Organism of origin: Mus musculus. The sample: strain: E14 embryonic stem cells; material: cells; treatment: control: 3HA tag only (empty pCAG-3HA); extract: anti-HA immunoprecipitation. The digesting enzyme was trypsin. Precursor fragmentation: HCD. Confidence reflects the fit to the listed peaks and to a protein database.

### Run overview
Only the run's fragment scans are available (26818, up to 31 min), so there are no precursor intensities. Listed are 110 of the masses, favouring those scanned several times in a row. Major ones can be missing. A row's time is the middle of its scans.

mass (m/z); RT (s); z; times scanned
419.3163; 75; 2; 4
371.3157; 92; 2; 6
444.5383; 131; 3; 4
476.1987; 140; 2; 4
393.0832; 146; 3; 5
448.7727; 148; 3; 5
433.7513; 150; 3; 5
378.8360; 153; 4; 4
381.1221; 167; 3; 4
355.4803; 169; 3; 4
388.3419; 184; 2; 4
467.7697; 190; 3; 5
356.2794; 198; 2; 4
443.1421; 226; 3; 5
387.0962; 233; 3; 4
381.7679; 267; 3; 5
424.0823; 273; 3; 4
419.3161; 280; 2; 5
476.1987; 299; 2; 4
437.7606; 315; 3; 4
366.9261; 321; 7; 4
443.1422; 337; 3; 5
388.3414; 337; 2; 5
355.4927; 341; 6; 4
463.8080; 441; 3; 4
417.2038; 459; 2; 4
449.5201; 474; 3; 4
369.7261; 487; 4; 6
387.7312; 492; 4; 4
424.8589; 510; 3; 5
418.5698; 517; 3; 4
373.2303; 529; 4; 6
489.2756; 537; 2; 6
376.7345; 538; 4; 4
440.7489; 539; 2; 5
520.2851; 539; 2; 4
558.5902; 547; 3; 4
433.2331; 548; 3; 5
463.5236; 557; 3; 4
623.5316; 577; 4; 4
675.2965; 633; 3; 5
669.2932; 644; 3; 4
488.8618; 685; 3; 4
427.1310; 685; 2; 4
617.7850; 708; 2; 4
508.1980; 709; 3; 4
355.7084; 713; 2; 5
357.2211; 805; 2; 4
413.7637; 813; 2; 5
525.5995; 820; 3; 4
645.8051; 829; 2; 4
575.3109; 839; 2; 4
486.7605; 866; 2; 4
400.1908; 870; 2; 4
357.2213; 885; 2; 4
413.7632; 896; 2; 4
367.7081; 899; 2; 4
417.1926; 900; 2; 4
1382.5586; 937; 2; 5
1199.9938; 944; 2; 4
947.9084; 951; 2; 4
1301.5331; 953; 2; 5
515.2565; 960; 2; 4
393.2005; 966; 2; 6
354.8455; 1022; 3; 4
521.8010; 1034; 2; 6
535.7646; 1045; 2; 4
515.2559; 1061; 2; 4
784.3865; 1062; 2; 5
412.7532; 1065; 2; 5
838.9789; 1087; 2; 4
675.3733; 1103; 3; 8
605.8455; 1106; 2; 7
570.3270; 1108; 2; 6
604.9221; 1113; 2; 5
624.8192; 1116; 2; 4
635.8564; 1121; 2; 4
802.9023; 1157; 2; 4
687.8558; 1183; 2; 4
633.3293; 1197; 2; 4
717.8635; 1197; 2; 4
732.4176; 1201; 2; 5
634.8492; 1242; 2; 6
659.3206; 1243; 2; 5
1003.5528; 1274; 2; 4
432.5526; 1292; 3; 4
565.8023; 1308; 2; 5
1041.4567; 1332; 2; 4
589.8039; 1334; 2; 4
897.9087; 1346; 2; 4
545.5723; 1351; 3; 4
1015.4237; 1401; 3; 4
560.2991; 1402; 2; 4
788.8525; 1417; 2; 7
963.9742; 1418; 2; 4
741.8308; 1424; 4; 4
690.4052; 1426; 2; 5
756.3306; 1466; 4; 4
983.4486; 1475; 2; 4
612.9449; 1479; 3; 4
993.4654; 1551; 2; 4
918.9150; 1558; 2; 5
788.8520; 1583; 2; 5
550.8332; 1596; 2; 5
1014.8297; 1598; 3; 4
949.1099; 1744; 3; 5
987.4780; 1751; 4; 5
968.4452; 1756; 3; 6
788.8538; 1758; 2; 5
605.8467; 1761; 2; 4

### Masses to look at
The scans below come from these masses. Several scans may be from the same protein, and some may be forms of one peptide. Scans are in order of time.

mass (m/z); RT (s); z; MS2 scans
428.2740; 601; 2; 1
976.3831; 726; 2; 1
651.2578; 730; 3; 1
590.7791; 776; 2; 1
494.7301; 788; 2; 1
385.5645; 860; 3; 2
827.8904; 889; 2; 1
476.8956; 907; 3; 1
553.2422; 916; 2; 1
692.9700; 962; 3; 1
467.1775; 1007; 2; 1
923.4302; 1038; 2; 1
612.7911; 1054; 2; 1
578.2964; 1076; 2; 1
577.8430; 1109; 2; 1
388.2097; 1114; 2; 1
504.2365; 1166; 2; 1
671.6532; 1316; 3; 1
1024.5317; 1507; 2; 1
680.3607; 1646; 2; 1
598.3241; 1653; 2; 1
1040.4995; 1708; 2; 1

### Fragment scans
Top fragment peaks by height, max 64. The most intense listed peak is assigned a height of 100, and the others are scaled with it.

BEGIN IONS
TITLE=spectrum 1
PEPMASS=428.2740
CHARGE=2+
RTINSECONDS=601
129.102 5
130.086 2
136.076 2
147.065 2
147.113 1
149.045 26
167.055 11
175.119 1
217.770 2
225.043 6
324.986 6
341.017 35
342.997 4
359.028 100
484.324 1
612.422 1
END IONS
Shortlist:
1. KDLKVPR 90%
Explained peaks: y(1) = 175.12, y(5) = 612.42

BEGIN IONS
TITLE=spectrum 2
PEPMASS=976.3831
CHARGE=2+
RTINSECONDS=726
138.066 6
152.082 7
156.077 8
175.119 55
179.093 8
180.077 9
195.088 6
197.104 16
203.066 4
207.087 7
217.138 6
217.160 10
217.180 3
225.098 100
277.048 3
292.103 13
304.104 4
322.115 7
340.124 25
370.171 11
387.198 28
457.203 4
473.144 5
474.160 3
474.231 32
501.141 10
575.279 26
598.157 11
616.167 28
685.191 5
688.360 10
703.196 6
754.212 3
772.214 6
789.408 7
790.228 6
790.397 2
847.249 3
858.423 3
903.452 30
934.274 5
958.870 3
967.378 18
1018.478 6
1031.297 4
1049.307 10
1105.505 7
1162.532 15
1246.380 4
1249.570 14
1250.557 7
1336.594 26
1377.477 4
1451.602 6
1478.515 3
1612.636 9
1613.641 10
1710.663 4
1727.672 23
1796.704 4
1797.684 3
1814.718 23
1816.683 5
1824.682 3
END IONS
Shortlist:
1. HSDC[+58.0055]DSSGSDNTLTSPDR 90%
Explained peaks: y(1) = 175.12, y(3) = 387.20, y(4) = 474.23, y(5) = 575.28, y(6) = 688.36, y(7) = 789.41, y(8) = 903.45, y(9) = 1018.48, y(10) = 1105.51, y(11) = 1162.53, y(12) = 1249.57, y(13) = 1336.59, y(15) = 1612.64, y(16) = 1727.67, b(2) = 225.10, b(3) = 340.12, b(4) = 501.14, b(5) = 616.17, b(6) = 703.20, b(7) = 790.23, b(8) = 847.25, b(9) = 934.27, b(10) = 1049.31, b(13) = 1377.48, b(14) = 1478.52, y(3)-NH3 = 370.17, y(4)-NH3 = 457.20, y(17)-H2O = 1796.70, y(17)-NH3 = 1797.68, b(2)-H2O = 207.09, b(3)-H2O = 322.12, b(5)-H2O = 598.16, b(6)-H2O = 685.19, b(7)-H2O = 772.21, b(10)-H2O = 1031.30, b(12)-H2O = 1246.38, a(2) = 197.10, a(4) = 473.14, p-H2O 2+ = 967.38, SD internal = 203.07, DC[+58.0055] internal = 277.05, y(15) iso1 = 1613.64

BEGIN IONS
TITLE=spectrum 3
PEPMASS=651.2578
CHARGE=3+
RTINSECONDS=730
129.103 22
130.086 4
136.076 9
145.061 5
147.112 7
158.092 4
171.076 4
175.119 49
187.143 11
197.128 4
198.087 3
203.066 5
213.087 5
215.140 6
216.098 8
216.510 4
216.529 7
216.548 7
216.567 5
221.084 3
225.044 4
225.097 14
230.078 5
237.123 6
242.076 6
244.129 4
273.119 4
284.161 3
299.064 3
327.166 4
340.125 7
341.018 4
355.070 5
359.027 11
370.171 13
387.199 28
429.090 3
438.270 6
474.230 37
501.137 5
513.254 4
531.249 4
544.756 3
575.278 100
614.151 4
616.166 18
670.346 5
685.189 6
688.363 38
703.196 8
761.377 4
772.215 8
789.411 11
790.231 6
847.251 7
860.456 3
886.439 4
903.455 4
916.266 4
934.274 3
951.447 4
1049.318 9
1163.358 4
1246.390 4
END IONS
Same neutral mass as scan 2, in a different charge state and at about the same time. Recurring here: that scan's b(10), y(1), y(3), y(4), y(5), y(6), y(7) and y(8).
Shortlist:
1. HSDC[+58.0055]DSSGSDNTLTSPDR 90%
Explained peaks: y(1) = 175.12, y(3) = 387.20, y(4) = 474.23, y(5) = 575.28, y(6) = 688.36, y(7) = 789.41, y(8) = 903.46, b(2) = 225.10, b(3) = 340.13, b(4) = 501.14, b(5) = 616.17, b(6) = 703.20, b(7) = 790.23, b(8) = 847.25, b(9) = 934.27, b(10) = 1049.32, b(11) = 1163.36, y(1)-NH3 = 158.09, y(2)-NH3 = 273.12, y(3)-NH3 = 370.17, y(6)-H2O = 670.35, b(6)-H2O = 685.19, b(7)-H2O = 772.22, b(9)-H2O = 916.27, b(12)-H2O = 1246.39, SG internal = 145.06, TL-CO internal = 187.14, TL-H2O internal = 197.13, NT-H2O internal = 198.09, SD internal = 203.07, PD internal = 213.09, TL internal = 215.14, NT internal = 216.10, DN internal = 230.08

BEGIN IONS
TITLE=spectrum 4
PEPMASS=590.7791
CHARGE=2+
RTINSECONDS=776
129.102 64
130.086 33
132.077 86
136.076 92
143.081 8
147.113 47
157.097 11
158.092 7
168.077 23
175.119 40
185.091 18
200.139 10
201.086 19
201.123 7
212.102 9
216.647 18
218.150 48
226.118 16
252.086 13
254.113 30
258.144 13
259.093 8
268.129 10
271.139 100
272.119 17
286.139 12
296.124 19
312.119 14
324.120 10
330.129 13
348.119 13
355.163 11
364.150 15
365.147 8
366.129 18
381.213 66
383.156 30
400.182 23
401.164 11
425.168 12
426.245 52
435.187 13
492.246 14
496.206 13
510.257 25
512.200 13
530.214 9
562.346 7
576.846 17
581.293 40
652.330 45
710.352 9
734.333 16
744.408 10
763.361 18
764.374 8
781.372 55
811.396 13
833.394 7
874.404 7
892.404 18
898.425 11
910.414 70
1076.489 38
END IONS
Shortlist:
1. NK[Formyl]EEAAEYAK 90%
Explained peaks: y(1) = 147.11, y(2) = 218.15, y(3) = 381.21, y(4) = 510.26, y(5) = 581.29, y(6) = 652.33, y(7) = 781.37, y(8) = 910.41, b(2) = 271.14, b(3) = 400.18, y(1)-H2O = 129.10, y(1)-NH3 = 130.09, y(2)-H2O = 200.14, y(2)-NH3 = 201.12, y(4)-H2O = 492.25, y(7)-H2O = 763.36, y(8)-H2O = 892.40, b(2)-NH3 = 254.11, b(3)-NH3 = 383.16, b(4)-NH3 = 512.20, AA internal = 143.08, EA internal = 201.09, K[Formyl]E-CO internal = 258.14, EE internal = 259.09, K[Formyl]E-H2O internal = 268.13, K[Formyl]E internal = 286.14, EEA-H2O internal = 312.12, EEA internal = 330.13, AEY internal = 364.15, EEAA internal = 401.16, AAEY internal = 435.19, Imm-Y = 136.08

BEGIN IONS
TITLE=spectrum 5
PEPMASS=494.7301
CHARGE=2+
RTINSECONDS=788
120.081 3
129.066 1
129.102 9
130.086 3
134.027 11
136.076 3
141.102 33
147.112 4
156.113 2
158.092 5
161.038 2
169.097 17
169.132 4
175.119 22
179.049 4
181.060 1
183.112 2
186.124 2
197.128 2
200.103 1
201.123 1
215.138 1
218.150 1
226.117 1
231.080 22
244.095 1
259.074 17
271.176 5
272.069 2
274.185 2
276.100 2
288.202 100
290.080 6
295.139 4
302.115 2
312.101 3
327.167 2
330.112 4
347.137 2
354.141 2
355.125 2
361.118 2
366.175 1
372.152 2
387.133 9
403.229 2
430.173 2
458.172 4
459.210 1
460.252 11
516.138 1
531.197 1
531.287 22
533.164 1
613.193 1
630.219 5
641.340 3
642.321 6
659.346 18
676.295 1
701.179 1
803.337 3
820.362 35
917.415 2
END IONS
Shortlist:
1. APC[+58.0055]QAGDLR 90%
Explained peaks: y(1) = 175.12, y(2) = 288.20, y(3) = 403.23, y(4) = 460.25, y(5) = 531.29, y(6) = 659.35, y(7) = 820.36, y(8) = 917.42, y(8) 2+ = 459.21, b(2) = 169.10, b(3) = 330.11, b(4) = 458.17, y(1)-NH3 = 158.09, y(2)-NH3 = 271.18, y(6)-H2O = 641.34, y(6)-NH3 = 642.32, y(7)-NH3 = 803.34, b(3)-H2O = 312.10, a(2) = 141.10, a(3) = 302.12, a(4) = 430.17, AG internal = 129.07, QA internal = 200.10, PC[+58.0055]-CO internal = 231.08, AGD internal = 244.10, PC[+58.0055] internal = 259.07, C[+58.0055]Q internal = 290.08, C[+58.0055]QA internal = 361.12, QAGD internal = 372.15, PC[+58.0055]Q internal = 387.13, PC[+58.0055]QAGD internal = 630.22

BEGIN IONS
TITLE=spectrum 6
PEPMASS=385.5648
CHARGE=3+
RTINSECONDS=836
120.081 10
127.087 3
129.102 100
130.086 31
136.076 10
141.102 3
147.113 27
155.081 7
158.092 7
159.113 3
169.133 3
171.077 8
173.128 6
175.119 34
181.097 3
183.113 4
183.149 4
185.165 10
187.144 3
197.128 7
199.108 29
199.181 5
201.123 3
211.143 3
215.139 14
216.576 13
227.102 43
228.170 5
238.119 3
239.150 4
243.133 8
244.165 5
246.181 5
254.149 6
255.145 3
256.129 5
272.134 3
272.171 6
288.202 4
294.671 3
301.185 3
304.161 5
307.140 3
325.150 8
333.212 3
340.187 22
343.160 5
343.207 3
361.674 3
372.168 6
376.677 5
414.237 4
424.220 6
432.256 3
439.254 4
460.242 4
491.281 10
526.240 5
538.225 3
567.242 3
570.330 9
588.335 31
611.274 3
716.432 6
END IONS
Shortlist:
1. PELVKPGTSVK 99%
Explained peaks: y(1) = 147.11, y(2) = 246.18, y(3) = 333.21, y(5) = 491.28, y(6) = 588.34, y(6) 2+ = 294.67, y(7) = 716.43, b(2) = 227.10, b(3) = 340.19, b(4) = 439.25, y(1)-H2O = 129.10, y(1)-NH3 = 130.09, y(2)-H2O = 228.17, y(6)-H2O = 570.33, a(2) = 199.11, PGT-H2O internal = 238.12, PGT internal = 256.13, PGTS internal = 343.16

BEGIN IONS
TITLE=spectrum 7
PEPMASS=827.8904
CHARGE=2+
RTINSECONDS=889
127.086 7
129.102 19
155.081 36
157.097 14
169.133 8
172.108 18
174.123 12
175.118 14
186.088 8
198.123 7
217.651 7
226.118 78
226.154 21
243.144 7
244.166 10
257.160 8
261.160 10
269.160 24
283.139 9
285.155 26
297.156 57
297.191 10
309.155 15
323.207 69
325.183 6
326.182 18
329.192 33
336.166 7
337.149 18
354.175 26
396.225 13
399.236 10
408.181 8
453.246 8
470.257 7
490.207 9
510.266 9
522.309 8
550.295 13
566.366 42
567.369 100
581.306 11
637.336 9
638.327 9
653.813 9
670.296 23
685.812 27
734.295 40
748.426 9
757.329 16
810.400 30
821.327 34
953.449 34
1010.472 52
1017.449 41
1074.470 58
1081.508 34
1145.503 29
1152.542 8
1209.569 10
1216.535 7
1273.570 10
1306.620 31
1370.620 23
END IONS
Shortlist:
1. VGQPGAAGPVSPM[+15.9949]C[+58.0055]PGR 90%
Explained peaks: y(1) = 175.12, y(3) = 329.19, y(4) = 490.21, y(6) = 734.30, y(7) = 821.33, y(9) = 1017.45, y(10) = 1074.47, y(11) = 1145.50, y(12) = 1216.54, y(13) = 1273.57, y(14) = 1370.62, y(14) 2+ = 685.81, b(2) = 157.10, b(3) = 285.16, b(6) = 510.27, b(7) = 581.31, b(8) = 638.33, y(6)-CH4SO = 670.30, y(7)-CH4SO = 757.33, y(9)-CH4SO = 953.45, y(10)-CH4SO = 1010.47, y(11)-CH4SO = 1081.51, y(12)-CH4SO = 1152.54, y(13)-CH4SO = 1209.57, y(14)-CH4SO = 1306.62, y(14)-CH4SO 2+ = 653.81, a(2) = 129.10, a(3) = 257.16, PGA internal = 226.12, GQP internal = 283.14, PGAA internal = 297.16, QPGA internal = 354.18

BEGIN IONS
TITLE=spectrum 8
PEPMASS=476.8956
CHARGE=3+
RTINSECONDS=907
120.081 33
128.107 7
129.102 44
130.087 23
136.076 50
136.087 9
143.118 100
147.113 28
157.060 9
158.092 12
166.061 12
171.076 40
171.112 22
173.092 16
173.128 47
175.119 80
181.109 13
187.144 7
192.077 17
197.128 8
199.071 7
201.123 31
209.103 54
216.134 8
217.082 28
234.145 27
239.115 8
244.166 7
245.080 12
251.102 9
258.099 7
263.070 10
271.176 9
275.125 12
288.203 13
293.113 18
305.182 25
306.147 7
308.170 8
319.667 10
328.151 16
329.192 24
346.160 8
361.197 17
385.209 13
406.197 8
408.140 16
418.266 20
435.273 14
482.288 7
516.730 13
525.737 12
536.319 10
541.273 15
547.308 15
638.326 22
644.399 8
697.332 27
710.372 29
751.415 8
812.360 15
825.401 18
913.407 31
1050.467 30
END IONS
Shortlist:
1. AVAHHTDC[+58.0055]TFIR 90%
Explained peaks: y(1) = 175.12, y(2) = 288.20, y(3) = 435.27, y(4) = 536.32, y(5) = 697.33, y(6) = 812.36, y(7) = 913.41, y(8) = 1050.47, y(8) 2+ = 525.74, b(2) = 171.11, y(1)-NH3 = 158.09, y(2)-NH3 = 271.18, y(8)-H2O 2+ = 516.73, b(4)-H2O = 361.20, a(2) = 143.12, VAH internal = 308.17, AHH internal = 346.16, Imm-F = 120.08

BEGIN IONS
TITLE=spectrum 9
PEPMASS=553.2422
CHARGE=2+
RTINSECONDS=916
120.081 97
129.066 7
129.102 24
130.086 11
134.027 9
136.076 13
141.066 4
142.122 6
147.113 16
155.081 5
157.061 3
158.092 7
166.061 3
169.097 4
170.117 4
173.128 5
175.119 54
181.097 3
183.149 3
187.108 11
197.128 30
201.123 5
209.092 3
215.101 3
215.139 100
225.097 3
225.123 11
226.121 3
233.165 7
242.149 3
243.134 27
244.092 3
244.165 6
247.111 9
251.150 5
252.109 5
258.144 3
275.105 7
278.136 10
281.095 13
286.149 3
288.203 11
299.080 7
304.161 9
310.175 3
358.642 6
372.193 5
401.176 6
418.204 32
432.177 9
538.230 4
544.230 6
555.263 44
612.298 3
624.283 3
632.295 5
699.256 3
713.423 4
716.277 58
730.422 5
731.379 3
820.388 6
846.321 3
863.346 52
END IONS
Shortlist:
1. ELFC[+58.0055]HNER 90%
Explained peaks: y(1) = 175.12, y(2) = 304.16, y(3) = 418.20, y(4) = 555.26, y(4) 2+ = 278.14, y(5) = 716.28, y(5) 2+ = 358.64, y(6) = 863.35, y(6) 2+ = 432.18, b(2) = 243.13, y(1)-NH3 = 158.09, y(2)-H2O = 286.15, y(3)-NH3 = 401.18, y(5)-NH3 = 699.26, y(6)-NH3 = 846.32, b(2)-H2O = 225.12, b(3)-H2O = 372.19, a(2) = 215.14, p-H2O 2+ = 544.23, NE internal = 244.09, HN internal = 252.11, C[+58.0055]H internal = 299.08, Imm-F = 120.08

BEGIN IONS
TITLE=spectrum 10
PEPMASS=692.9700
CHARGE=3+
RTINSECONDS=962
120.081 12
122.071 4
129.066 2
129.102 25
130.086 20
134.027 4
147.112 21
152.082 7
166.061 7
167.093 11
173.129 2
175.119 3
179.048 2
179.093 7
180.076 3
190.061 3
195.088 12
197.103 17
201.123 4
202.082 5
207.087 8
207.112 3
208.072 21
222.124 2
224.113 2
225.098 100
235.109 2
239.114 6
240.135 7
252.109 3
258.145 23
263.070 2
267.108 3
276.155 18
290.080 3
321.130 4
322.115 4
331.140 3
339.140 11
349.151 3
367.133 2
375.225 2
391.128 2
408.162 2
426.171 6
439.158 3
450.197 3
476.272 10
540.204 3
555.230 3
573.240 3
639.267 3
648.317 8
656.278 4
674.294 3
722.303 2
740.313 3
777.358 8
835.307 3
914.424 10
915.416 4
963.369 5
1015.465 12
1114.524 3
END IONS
Shortlist:
1. SHNSFTC[+58.0055]QVTHEGDTVEK 90%
Explained peaks: y(1) = 147.11, y(2) = 276.16, y(3) = 375.23, y(4) = 476.27, y(6) = 648.32, y(7) = 777.36, y(8) = 914.42, y(9) = 1015.47, y(10) = 1114.52, b(2) = 225.10, b(3) = 339.14, b(4) = 426.17, b(5) = 573.24, b(6) = 674.29, b(7) = 835.31, b(8) = 963.37, y(1)-H2O = 129.10, y(1)-NH3 = 130.09, y(2)-H2O = 258.15, b(2)-H2O = 207.09, b(3)-H2O = 321.13, b(3)-NH3 = 322.12, b(4)-H2O = 408.16, b(5)-H2O = 555.23, b(6)-H2O = 656.28, a(2) = 197.10, VT-CO internal = 173.13, VT internal = 201.12, NS internal = 202.08, SF-CO internal = 207.11, HN-CO internal = 224.11, SF internal = 235.11, TH internal = 239.11, HN internal = 252.11, TC[+58.0055] internal = 263.07, HE internal = 267.11, C[+58.0055]Q internal = 290.08, NSF-H2O internal = 331.14, NSF internal = 349.15, TC[+58.0055]Q internal = 391.13, HEGD internal = 439.16, NSFT internal = 450.20, Imm-F = 120.08

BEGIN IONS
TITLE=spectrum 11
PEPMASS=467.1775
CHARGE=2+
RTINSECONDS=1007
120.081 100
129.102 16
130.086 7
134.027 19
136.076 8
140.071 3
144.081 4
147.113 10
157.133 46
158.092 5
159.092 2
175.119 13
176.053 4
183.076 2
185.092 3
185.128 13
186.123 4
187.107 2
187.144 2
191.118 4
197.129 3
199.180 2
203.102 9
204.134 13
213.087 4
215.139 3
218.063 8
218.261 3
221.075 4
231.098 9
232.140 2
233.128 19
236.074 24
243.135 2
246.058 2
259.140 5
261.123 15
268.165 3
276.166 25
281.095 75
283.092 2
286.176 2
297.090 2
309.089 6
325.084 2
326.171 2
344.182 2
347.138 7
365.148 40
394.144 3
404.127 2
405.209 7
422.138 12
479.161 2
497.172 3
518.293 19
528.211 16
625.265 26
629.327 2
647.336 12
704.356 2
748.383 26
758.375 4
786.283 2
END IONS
Shortlist:
1. FC[+58.0055]PYC[+58.0055]GK 90%
Explained peaks: y(1) = 147.11, y(2) = 204.13, y(3) = 365.15, y(4) = 528.21, y(5) = 625.27, y(6) = 786.28, b(2) = 309.09, y(1)-H2O = 129.10, y(1)-NH3 = 130.09, y(2)-H2O = 186.12, y(2)-NH3 = 187.11, y(3)-H2O = 347.14, a(2) = 281.10, PY-CO internal = 233.13, PY internal = 261.12, YC[+58.0055]-CO internal = 297.09, YC[+58.0055] internal = 325.08, C[+58.0055]PY internal = 422.14, PYC[+58.0055]G internal = 479.16, Imm-F = 120.08, Imm-Y = 136.08

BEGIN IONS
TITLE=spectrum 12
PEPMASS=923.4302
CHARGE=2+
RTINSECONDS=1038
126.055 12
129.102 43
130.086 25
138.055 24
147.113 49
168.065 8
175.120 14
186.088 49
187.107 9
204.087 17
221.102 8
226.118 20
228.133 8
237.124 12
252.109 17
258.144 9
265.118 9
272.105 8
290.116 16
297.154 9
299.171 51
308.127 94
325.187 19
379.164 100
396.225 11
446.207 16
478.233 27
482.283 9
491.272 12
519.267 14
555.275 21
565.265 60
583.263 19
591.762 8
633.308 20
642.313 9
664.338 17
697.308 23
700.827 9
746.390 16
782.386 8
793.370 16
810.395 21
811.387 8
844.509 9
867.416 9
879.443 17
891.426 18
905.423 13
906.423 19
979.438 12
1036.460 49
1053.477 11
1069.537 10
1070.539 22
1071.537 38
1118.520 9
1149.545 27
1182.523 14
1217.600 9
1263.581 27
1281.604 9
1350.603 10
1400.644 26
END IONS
Shortlist:
1. ANLM[+15.9949]HNLGGEEVSVAC[+58.0055]K 90%
Explained peaks: y(1) = 147.11, y(2) = 308.13, y(3) = 379.16, y(4) = 478.23, y(5) = 565.27, y(6) = 664.34, y(7) = 793.37, y(9) = 979.44, y(10) = 1036.46, y(11) = 1149.55, y(12) = 1263.58, y(13) = 1400.64, y(13) 2+ = 700.83, b(2) = 186.09, b(3) = 299.17, b(4) = 446.21, b(5) = 583.26, b(6) = 697.31, b(7) = 810.40, b(8) = 867.42, b(10) = 1053.48, b(11) = 1182.52, b(11) 2+ = 591.76, y(1)-H2O = 129.10, y(1)-NH3 = 130.09, y(2)-H2O = 290.12, b(5)-CH4SO = 519.27, b(6)-CH4SO = 633.31, b(7)-CH4SO = 746.39, b(9)-H2O = 906.42, b(11)-CH4SO = 1118.52, b(13)-H2O = 1350.60, p-CH4SO 2+ = 891.43, VS internal = 187.11, NL internal = 228.13, HN internal = 252.11, SVA internal = 258.14

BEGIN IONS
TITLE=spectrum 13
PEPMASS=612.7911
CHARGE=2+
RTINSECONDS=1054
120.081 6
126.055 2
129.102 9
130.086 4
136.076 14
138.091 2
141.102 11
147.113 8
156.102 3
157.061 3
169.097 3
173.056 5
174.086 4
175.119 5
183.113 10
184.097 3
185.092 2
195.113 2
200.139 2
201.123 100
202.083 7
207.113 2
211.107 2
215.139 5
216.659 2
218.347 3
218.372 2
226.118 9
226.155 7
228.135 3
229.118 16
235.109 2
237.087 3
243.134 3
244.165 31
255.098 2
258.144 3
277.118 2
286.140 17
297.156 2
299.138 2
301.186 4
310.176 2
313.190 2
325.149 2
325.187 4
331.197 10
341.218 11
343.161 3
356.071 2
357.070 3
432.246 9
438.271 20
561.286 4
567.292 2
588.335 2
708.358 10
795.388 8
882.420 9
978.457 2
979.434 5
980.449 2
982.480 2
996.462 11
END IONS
Shortlist:
1. DLNSSFETSPK 99%
Explained peaks: y(1) = 147.11, y(2) = 244.17, y(3) = 331.20, y(4) = 432.25, y(5) = 561.29, y(6) = 708.36, y(7) = 795.39, y(8) = 882.42, y(9) = 996.46, b(2) = 229.12, b(3) = 343.16, y(1)-H2O = 129.10, y(1)-NH3 = 130.09, y(2)-H2O = 226.16, y(3)-H2O = 313.19, y(9)-H2O = 978.46, y(9)-NH3 = 979.43, b(2)-H2O = 211.11, b(3)-H2O = 325.15, a(2) = 201.12, NS-CO internal = 174.09, SP internal = 185.09, LN-CO internal = 200.14, NS internal = 202.08, SF-CO internal = 207.11, LN internal = 228.14, SF internal = 235.11, FE internal = 277.12, TSP internal = 286.14, Imm-F = 120.08

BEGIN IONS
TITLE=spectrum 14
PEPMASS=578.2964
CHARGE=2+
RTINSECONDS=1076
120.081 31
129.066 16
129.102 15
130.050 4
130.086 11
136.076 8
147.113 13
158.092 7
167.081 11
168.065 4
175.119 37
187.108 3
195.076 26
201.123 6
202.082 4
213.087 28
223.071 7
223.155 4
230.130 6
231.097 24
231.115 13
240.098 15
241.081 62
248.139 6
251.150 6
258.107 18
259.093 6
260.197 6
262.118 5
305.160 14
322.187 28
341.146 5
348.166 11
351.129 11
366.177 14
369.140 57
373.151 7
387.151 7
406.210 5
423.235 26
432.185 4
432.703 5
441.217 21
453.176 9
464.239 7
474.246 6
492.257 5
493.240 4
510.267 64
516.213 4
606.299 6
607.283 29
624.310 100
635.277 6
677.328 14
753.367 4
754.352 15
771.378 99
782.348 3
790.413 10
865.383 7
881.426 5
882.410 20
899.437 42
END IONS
Shortlist:
1. EVHLGAC[+58.0055]GALK 90%
Explained peaks: y(1) = 147.11, y(2) = 260.20, y(7) = 677.33, y(8) = 790.41, y(9) 2+ = 464.24, b(3) = 366.18, y(1)-H2O = 129.10, y(1)-NH3 = 130.09, b(3)-H2O = 348.17, a(2) = 201.12
Probably co-isolated: EEQFNSTFR/2 at m/z 579.26, with y(1) = 175.12, b(2) = 259.09, y(2) = 322.19, b(3) = 387.15, y(3) = 423.24, y(4) = 510.27, y(5) = 624.31, y(6) = 771.38, y(7) = 899.44

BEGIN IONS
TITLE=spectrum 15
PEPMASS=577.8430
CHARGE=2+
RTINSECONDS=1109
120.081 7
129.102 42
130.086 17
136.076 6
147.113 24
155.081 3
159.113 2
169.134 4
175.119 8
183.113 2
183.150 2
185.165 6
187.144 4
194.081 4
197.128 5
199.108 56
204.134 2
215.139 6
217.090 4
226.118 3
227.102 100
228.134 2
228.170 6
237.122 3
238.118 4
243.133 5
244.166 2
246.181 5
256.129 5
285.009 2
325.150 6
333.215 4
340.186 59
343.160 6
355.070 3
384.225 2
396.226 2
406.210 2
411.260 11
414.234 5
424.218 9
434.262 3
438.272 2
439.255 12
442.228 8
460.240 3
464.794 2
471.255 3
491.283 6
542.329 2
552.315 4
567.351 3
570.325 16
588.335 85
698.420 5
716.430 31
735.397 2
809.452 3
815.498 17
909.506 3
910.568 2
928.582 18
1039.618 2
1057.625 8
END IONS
The same neutral mass as scan 6, in a different charge state, but 5 min later. Recurring here: scan 6's b(3), b(4), y(1), y(2), y(3), y(5), y(6) and y(7).
Shortlist:
1. PELVKPGTSVK 99%
Explained peaks: y(1) = 147.11, y(2) = 246.18, y(3) = 333.22, y(4) = 434.26, y(5) = 491.28, y(6) = 588.34, y(7) = 716.43, y(8) = 815.50, y(9) = 928.58, y(9) 2+ = 464.79, y(10) = 1057.63, b(2) = 227.10, b(3) = 340.19, b(4) = 439.26, b(5) = 567.35, b(9) = 909.51, y(1)-H2O = 129.10, y(1)-NH3 = 130.09, y(2)-H2O = 228.17, y(6)-H2O = 570.33, y(7)-H2O = 698.42, y(9)-H2O = 910.57, y(10)-H2O = 1039.62, a(2) = 199.11, a(4) = 411.26, PG internal = 155.08, EL-CO internal = 215.14, PGT-H2O internal = 238.12, EL internal = 243.13, PGT internal = 256.13, PGTS internal = 343.16, KPGT internal = 384.23, PGTSV internal = 442.23

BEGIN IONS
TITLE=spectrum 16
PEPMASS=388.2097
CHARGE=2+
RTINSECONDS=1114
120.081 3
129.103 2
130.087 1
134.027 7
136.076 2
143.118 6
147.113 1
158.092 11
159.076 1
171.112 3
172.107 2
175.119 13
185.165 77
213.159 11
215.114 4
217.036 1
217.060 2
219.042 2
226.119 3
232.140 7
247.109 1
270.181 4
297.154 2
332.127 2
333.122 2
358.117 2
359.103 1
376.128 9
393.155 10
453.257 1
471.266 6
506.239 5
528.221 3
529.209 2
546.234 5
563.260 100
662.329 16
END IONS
Shortlist:
1. LVGLC[+58.0055]GR 90%
Explained peaks: y(1) = 175.12, y(2) = 232.14, y(3) = 393.16, y(4) = 506.24, y(5) = 563.26, y(6) = 662.33, b(2) = 213.16, b(3) = 270.18, y(1)-NH3 = 158.09, y(2)-NH3 = 215.11, y(3)-NH3 = 376.13, y(5)-NH3 = 546.23, a(2) = 185.17, GL-CO internal = 143.12, GL internal = 171.11, C[+58.0055]G internal = 219.04, GLC[+58.0055] internal = 332.13

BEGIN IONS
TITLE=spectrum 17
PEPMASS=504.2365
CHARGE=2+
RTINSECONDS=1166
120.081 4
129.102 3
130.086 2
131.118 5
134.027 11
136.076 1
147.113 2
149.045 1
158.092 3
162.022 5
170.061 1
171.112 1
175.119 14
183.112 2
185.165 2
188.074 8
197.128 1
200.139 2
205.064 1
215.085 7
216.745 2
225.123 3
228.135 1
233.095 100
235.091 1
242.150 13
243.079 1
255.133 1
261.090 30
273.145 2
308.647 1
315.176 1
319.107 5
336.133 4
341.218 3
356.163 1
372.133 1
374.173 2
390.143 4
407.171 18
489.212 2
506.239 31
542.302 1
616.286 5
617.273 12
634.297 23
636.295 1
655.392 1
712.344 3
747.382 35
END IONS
Shortlist:
1. C[+58.0055]VLQVAC[+58.0055]R 90%
Explained peaks: y(1) = 175.12, y(2) = 336.13, y(3) = 407.17, y(4) = 506.24, y(5) = 634.30, y(6) = 747.38, b(2) = 261.09, b(3) = 374.17, y(1)-NH3 = 158.09, y(2)-NH3 = 319.11, y(3)-NH3 = 390.14, y(4)-NH3 = 489.21, y(5)-NH3 = 617.27, b(2)-H2O = 243.08, b(3)-H2O = 356.16, a(1) = 134.03, a(2) = 233.10, VA internal = 171.11, QV-CO internal = 200.14, QV internal = 228.14, LQ internal = 242.15, VLQ internal = 341.22

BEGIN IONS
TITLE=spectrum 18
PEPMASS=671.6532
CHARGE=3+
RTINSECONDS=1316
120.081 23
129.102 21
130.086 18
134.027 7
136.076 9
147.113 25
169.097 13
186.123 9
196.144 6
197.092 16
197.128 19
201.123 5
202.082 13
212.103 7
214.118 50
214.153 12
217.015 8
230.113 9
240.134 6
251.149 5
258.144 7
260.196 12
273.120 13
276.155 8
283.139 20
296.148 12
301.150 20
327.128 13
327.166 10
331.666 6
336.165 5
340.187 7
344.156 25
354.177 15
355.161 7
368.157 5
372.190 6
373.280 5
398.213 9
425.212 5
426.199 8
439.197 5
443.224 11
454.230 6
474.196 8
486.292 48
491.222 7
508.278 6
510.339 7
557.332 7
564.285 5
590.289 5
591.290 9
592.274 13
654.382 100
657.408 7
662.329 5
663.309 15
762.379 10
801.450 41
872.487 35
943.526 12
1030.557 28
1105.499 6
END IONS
Shortlist:
1. QLTEHAVEGDC[+58.0055]DFHILK 90%
Explained peaks: y(1) = 147.11, y(2) = 260.20, y(3) = 373.28, y(4) = 510.34, y(5) = 657.41, y(9) = 1105.50, y(1)-H2O = 129.10, y(1)-NH3 = 130.09, b(4)-H2O = 454.23, b(5)-H2O = 591.29, b(5)-NH3 = 592.27, b(5)-H2O 2+ = 296.15, b(6)-H2O = 662.33, b(6)-NH3 = 663.31, b(6)-H2O 2+ = 331.67, b(7)-NH3 = 762.38, a(2) = 214.15, TEH internal = 368.16, Imm-F = 120.08

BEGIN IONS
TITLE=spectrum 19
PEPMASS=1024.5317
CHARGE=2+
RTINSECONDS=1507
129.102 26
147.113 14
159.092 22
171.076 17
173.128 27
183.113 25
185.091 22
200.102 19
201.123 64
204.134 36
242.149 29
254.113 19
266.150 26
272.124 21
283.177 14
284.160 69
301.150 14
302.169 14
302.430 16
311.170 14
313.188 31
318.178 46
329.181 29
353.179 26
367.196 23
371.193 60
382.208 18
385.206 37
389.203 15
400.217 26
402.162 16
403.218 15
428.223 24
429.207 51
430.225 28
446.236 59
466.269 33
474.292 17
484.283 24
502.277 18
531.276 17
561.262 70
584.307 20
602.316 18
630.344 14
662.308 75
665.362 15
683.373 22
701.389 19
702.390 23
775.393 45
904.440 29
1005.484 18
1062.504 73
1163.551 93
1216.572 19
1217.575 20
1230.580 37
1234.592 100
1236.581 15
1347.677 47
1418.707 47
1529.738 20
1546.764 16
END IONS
Shortlist:
1. VTTSLQALATGTELTDQNGK 99%
Explained peaks: y(1) = 147.11, y(2) = 204.13, y(3) = 318.18, y(4) = 446.24, y(5) = 561.26, y(6) = 662.31, y(7) = 775.39, y(8) = 904.44, y(9) = 1005.48, y(10) = 1062.50, y(11) = 1163.55, y(12) = 1234.59, y(13) = 1347.68, y(14) = 1418.71, y(15) = 1546.76, b(2) = 201.12, b(3) = 302.17, b(4) = 389.20, b(6) = 630.34, b(7) = 701.39, y(1)-H2O = 129.10, y(3)-NH3 = 301.15, y(4)-H2O = 428.22, y(4)-NH3 = 429.21, y(12)-H2O = 1216.57, y(12)-NH3 = 1217.58, y(15)-NH3 = 1529.74, b(2)-H2O = 183.11, b(3)-H2O = 284.16, b(4)-H2O = 371.19, b(7)-H2O = 683.37, a(2) = 173.13, QA internal = 200.10, LQ internal = 242.15, SLQ-H2O internal = 311.17, LQA internal = 313.19, SLQ internal = 329.18, SLQA internal = 400.22, TTSL internal = 403.22

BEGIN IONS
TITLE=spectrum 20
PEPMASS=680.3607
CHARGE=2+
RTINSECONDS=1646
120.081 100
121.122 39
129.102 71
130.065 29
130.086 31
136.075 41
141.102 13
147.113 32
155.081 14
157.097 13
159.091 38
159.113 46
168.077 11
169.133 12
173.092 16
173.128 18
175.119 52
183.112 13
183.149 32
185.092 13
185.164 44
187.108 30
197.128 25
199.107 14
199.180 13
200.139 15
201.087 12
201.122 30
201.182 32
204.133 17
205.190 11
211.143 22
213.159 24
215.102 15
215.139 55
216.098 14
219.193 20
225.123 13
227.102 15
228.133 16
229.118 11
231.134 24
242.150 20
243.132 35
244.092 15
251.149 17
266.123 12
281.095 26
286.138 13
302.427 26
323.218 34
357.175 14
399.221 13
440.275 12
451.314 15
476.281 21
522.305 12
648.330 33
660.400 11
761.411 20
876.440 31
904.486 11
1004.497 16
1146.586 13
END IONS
Shortlist:
1. ELLQDIGDTLSR 99%
Explained peaks: y(1) = 175.12, y(4) = 476.28, y(6) = 648.33, y(7) = 761.41, y(8) = 876.44, y(9) = 1004.50, b(2) = 243.13, b(2)-H2O = 225.12, a(2) = 215.14

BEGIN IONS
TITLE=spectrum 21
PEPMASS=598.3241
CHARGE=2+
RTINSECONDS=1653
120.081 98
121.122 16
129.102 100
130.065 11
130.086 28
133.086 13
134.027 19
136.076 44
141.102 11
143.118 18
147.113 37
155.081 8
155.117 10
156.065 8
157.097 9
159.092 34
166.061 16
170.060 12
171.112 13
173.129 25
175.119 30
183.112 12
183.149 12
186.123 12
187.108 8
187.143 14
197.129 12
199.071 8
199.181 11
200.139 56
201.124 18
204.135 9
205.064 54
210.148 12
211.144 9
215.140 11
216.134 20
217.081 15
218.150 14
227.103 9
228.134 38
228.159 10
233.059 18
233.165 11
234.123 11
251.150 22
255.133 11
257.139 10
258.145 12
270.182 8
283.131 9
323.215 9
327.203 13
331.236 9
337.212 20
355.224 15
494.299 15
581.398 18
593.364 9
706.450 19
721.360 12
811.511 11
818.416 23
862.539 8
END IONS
Shortlist:
1. C[+58.0055]ATGVLVYLAK 90%
Explained peaks: y(1) = 147.11, y(2) = 218.15, y(3) = 331.24, y(4) = 494.30, y(5) = 593.36, y(6) = 706.45, y(8) = 862.54, b(2) = 233.06, y(1)-H2O = 129.10, y(1)-NH3 = 130.09, y(2)-H2O = 200.14, y(2)-NH3 = 201.12, a(1) = 134.03, a(2) = 205.06, TGV internal = 258.15, GVL internal = 270.18, Imm-Y = 136.08

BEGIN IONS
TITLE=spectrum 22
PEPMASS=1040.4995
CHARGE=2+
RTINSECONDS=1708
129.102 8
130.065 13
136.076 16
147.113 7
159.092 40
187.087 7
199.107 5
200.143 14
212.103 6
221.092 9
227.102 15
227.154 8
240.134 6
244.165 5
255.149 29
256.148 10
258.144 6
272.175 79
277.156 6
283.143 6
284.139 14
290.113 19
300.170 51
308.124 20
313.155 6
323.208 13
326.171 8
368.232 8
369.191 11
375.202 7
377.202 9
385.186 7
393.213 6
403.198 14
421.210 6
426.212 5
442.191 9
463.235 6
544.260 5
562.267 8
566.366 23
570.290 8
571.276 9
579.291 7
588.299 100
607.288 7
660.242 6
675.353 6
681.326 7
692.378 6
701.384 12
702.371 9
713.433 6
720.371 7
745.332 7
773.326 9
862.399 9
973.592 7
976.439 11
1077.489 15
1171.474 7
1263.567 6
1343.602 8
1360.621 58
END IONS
Shortlist:
1. WLYGSLPWTNC[+58.0055]LPNTEK 90%
Explained peaks: y(1) = 147.11, y(3) = 377.20, y(5) = 588.30, y(6) = 701.38, y(7) = 862.40, y(8) = 976.44, y(9) = 1077.49, y(10) = 1263.57, y(11) = 1360.62, b(2) = 300.17, b(3) = 463.24, b(5) = 607.29, b(6) = 720.37, y(1)-H2O = 129.10, y(2)-H2O = 258.14, y(5)-H2O = 570.29, y(5)-NH3 = 571.28, y(11)-NH3 = 1343.60, a(2) = 272.18, a(5) = 579.29, a(6) = 692.38, PN internal = 212.10, YG internal = 221.09, LY internal = 277.16, PW internal = 284.14, YGS-H2O internal = 290.11, YGS internal = 308.12, PWT internal = 385.19, LYGS internal = 421.21, PNTE internal = 442.19, PWTNC[+58.0055] internal = 660.24, PWTNC[+58.0055]L internal = 773.33, Imm-Y = 136.08, Imm-W = 159.09

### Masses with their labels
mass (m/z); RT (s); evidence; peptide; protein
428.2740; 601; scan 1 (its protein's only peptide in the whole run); KDLKVPR; Tcf3 (rests on one peptide)
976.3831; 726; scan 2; HSDC[+58.0055]DSSGSDNTLTSPDR; Vrk3
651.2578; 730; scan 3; HSDC[+58.0055]DSSGSDNTLTSPDR; Vrk3
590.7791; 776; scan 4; NK[Formyl]EEAAEYAK; Rps6
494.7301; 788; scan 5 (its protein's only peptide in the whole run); APC[+58.0055]QAGDLR; Sox2 (rests on one peptide)
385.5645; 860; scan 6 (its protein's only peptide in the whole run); PELVKPGTSVK; IgM heavy chain variable region (K7U639) (rests on one peptide)
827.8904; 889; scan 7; VGQPGAAGPVSPM[+15.9949]C[+58.0055]PGR; Ahsg
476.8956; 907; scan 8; AVAHHTDC[+58.0055]TFIR; Psmc5
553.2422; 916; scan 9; ELFC[+58.0055]HNER; Pisd
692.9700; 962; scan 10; SHNSFTC[+58.0055]QVTHEGDTVEK; Iglc2 (or a close relative)
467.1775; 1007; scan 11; FC[+58.0055]PYC[+58.0055]GK; Vrk3
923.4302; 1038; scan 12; ANLM[+15.9949]HNLGGEEVSVAC[+58.0055]K; Ahsg
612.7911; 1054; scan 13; DLNSSFETSPK; Vrk3
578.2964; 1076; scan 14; EVHLGAC[+58.0055]GALK; Ctnnd1
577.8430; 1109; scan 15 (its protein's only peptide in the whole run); PELVKPGTSVK; IgM heavy chain variable region (K7U639) (rests on one peptide)
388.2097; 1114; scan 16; LVGLC[+58.0055]GR; Vrk3
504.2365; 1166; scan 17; C[+58.0055]VLQVAC[+58.0055]R; Vrk3
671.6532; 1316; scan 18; QLTEHAVEGDC[+58.0055]DFHILK; Ahsg
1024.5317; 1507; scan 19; VTTSLQALATGTELTDQNGK; Vrk3
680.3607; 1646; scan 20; ELLQDIGDTLSR; Trim27
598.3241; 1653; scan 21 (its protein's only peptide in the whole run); C[+58.0055]ATGVLVYLAK; Cdca7 (rests on one peptide)
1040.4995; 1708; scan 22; WLYGSLPWTNC[+58.0055]LPNTEK; Vrk3

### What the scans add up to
- Scans 2, 3, 11, 13, 16, 17, 19 and 22: 7 peptides of Serine/threonine-protein kinase VRK3 (Vrk3, Q8K3G5). These scans cover residues 18-24, 51-61, 77-94, 124-143, 261-268, 362-378 and 393-399 of its 453 residues.
- Scans 7, 12 and 18: 3 peptides of Alpha-2-HS-glycoprotein (Ahsg, P29699). These scans cover residues 104-120, 232-248 and 323-339 of its 345 residues.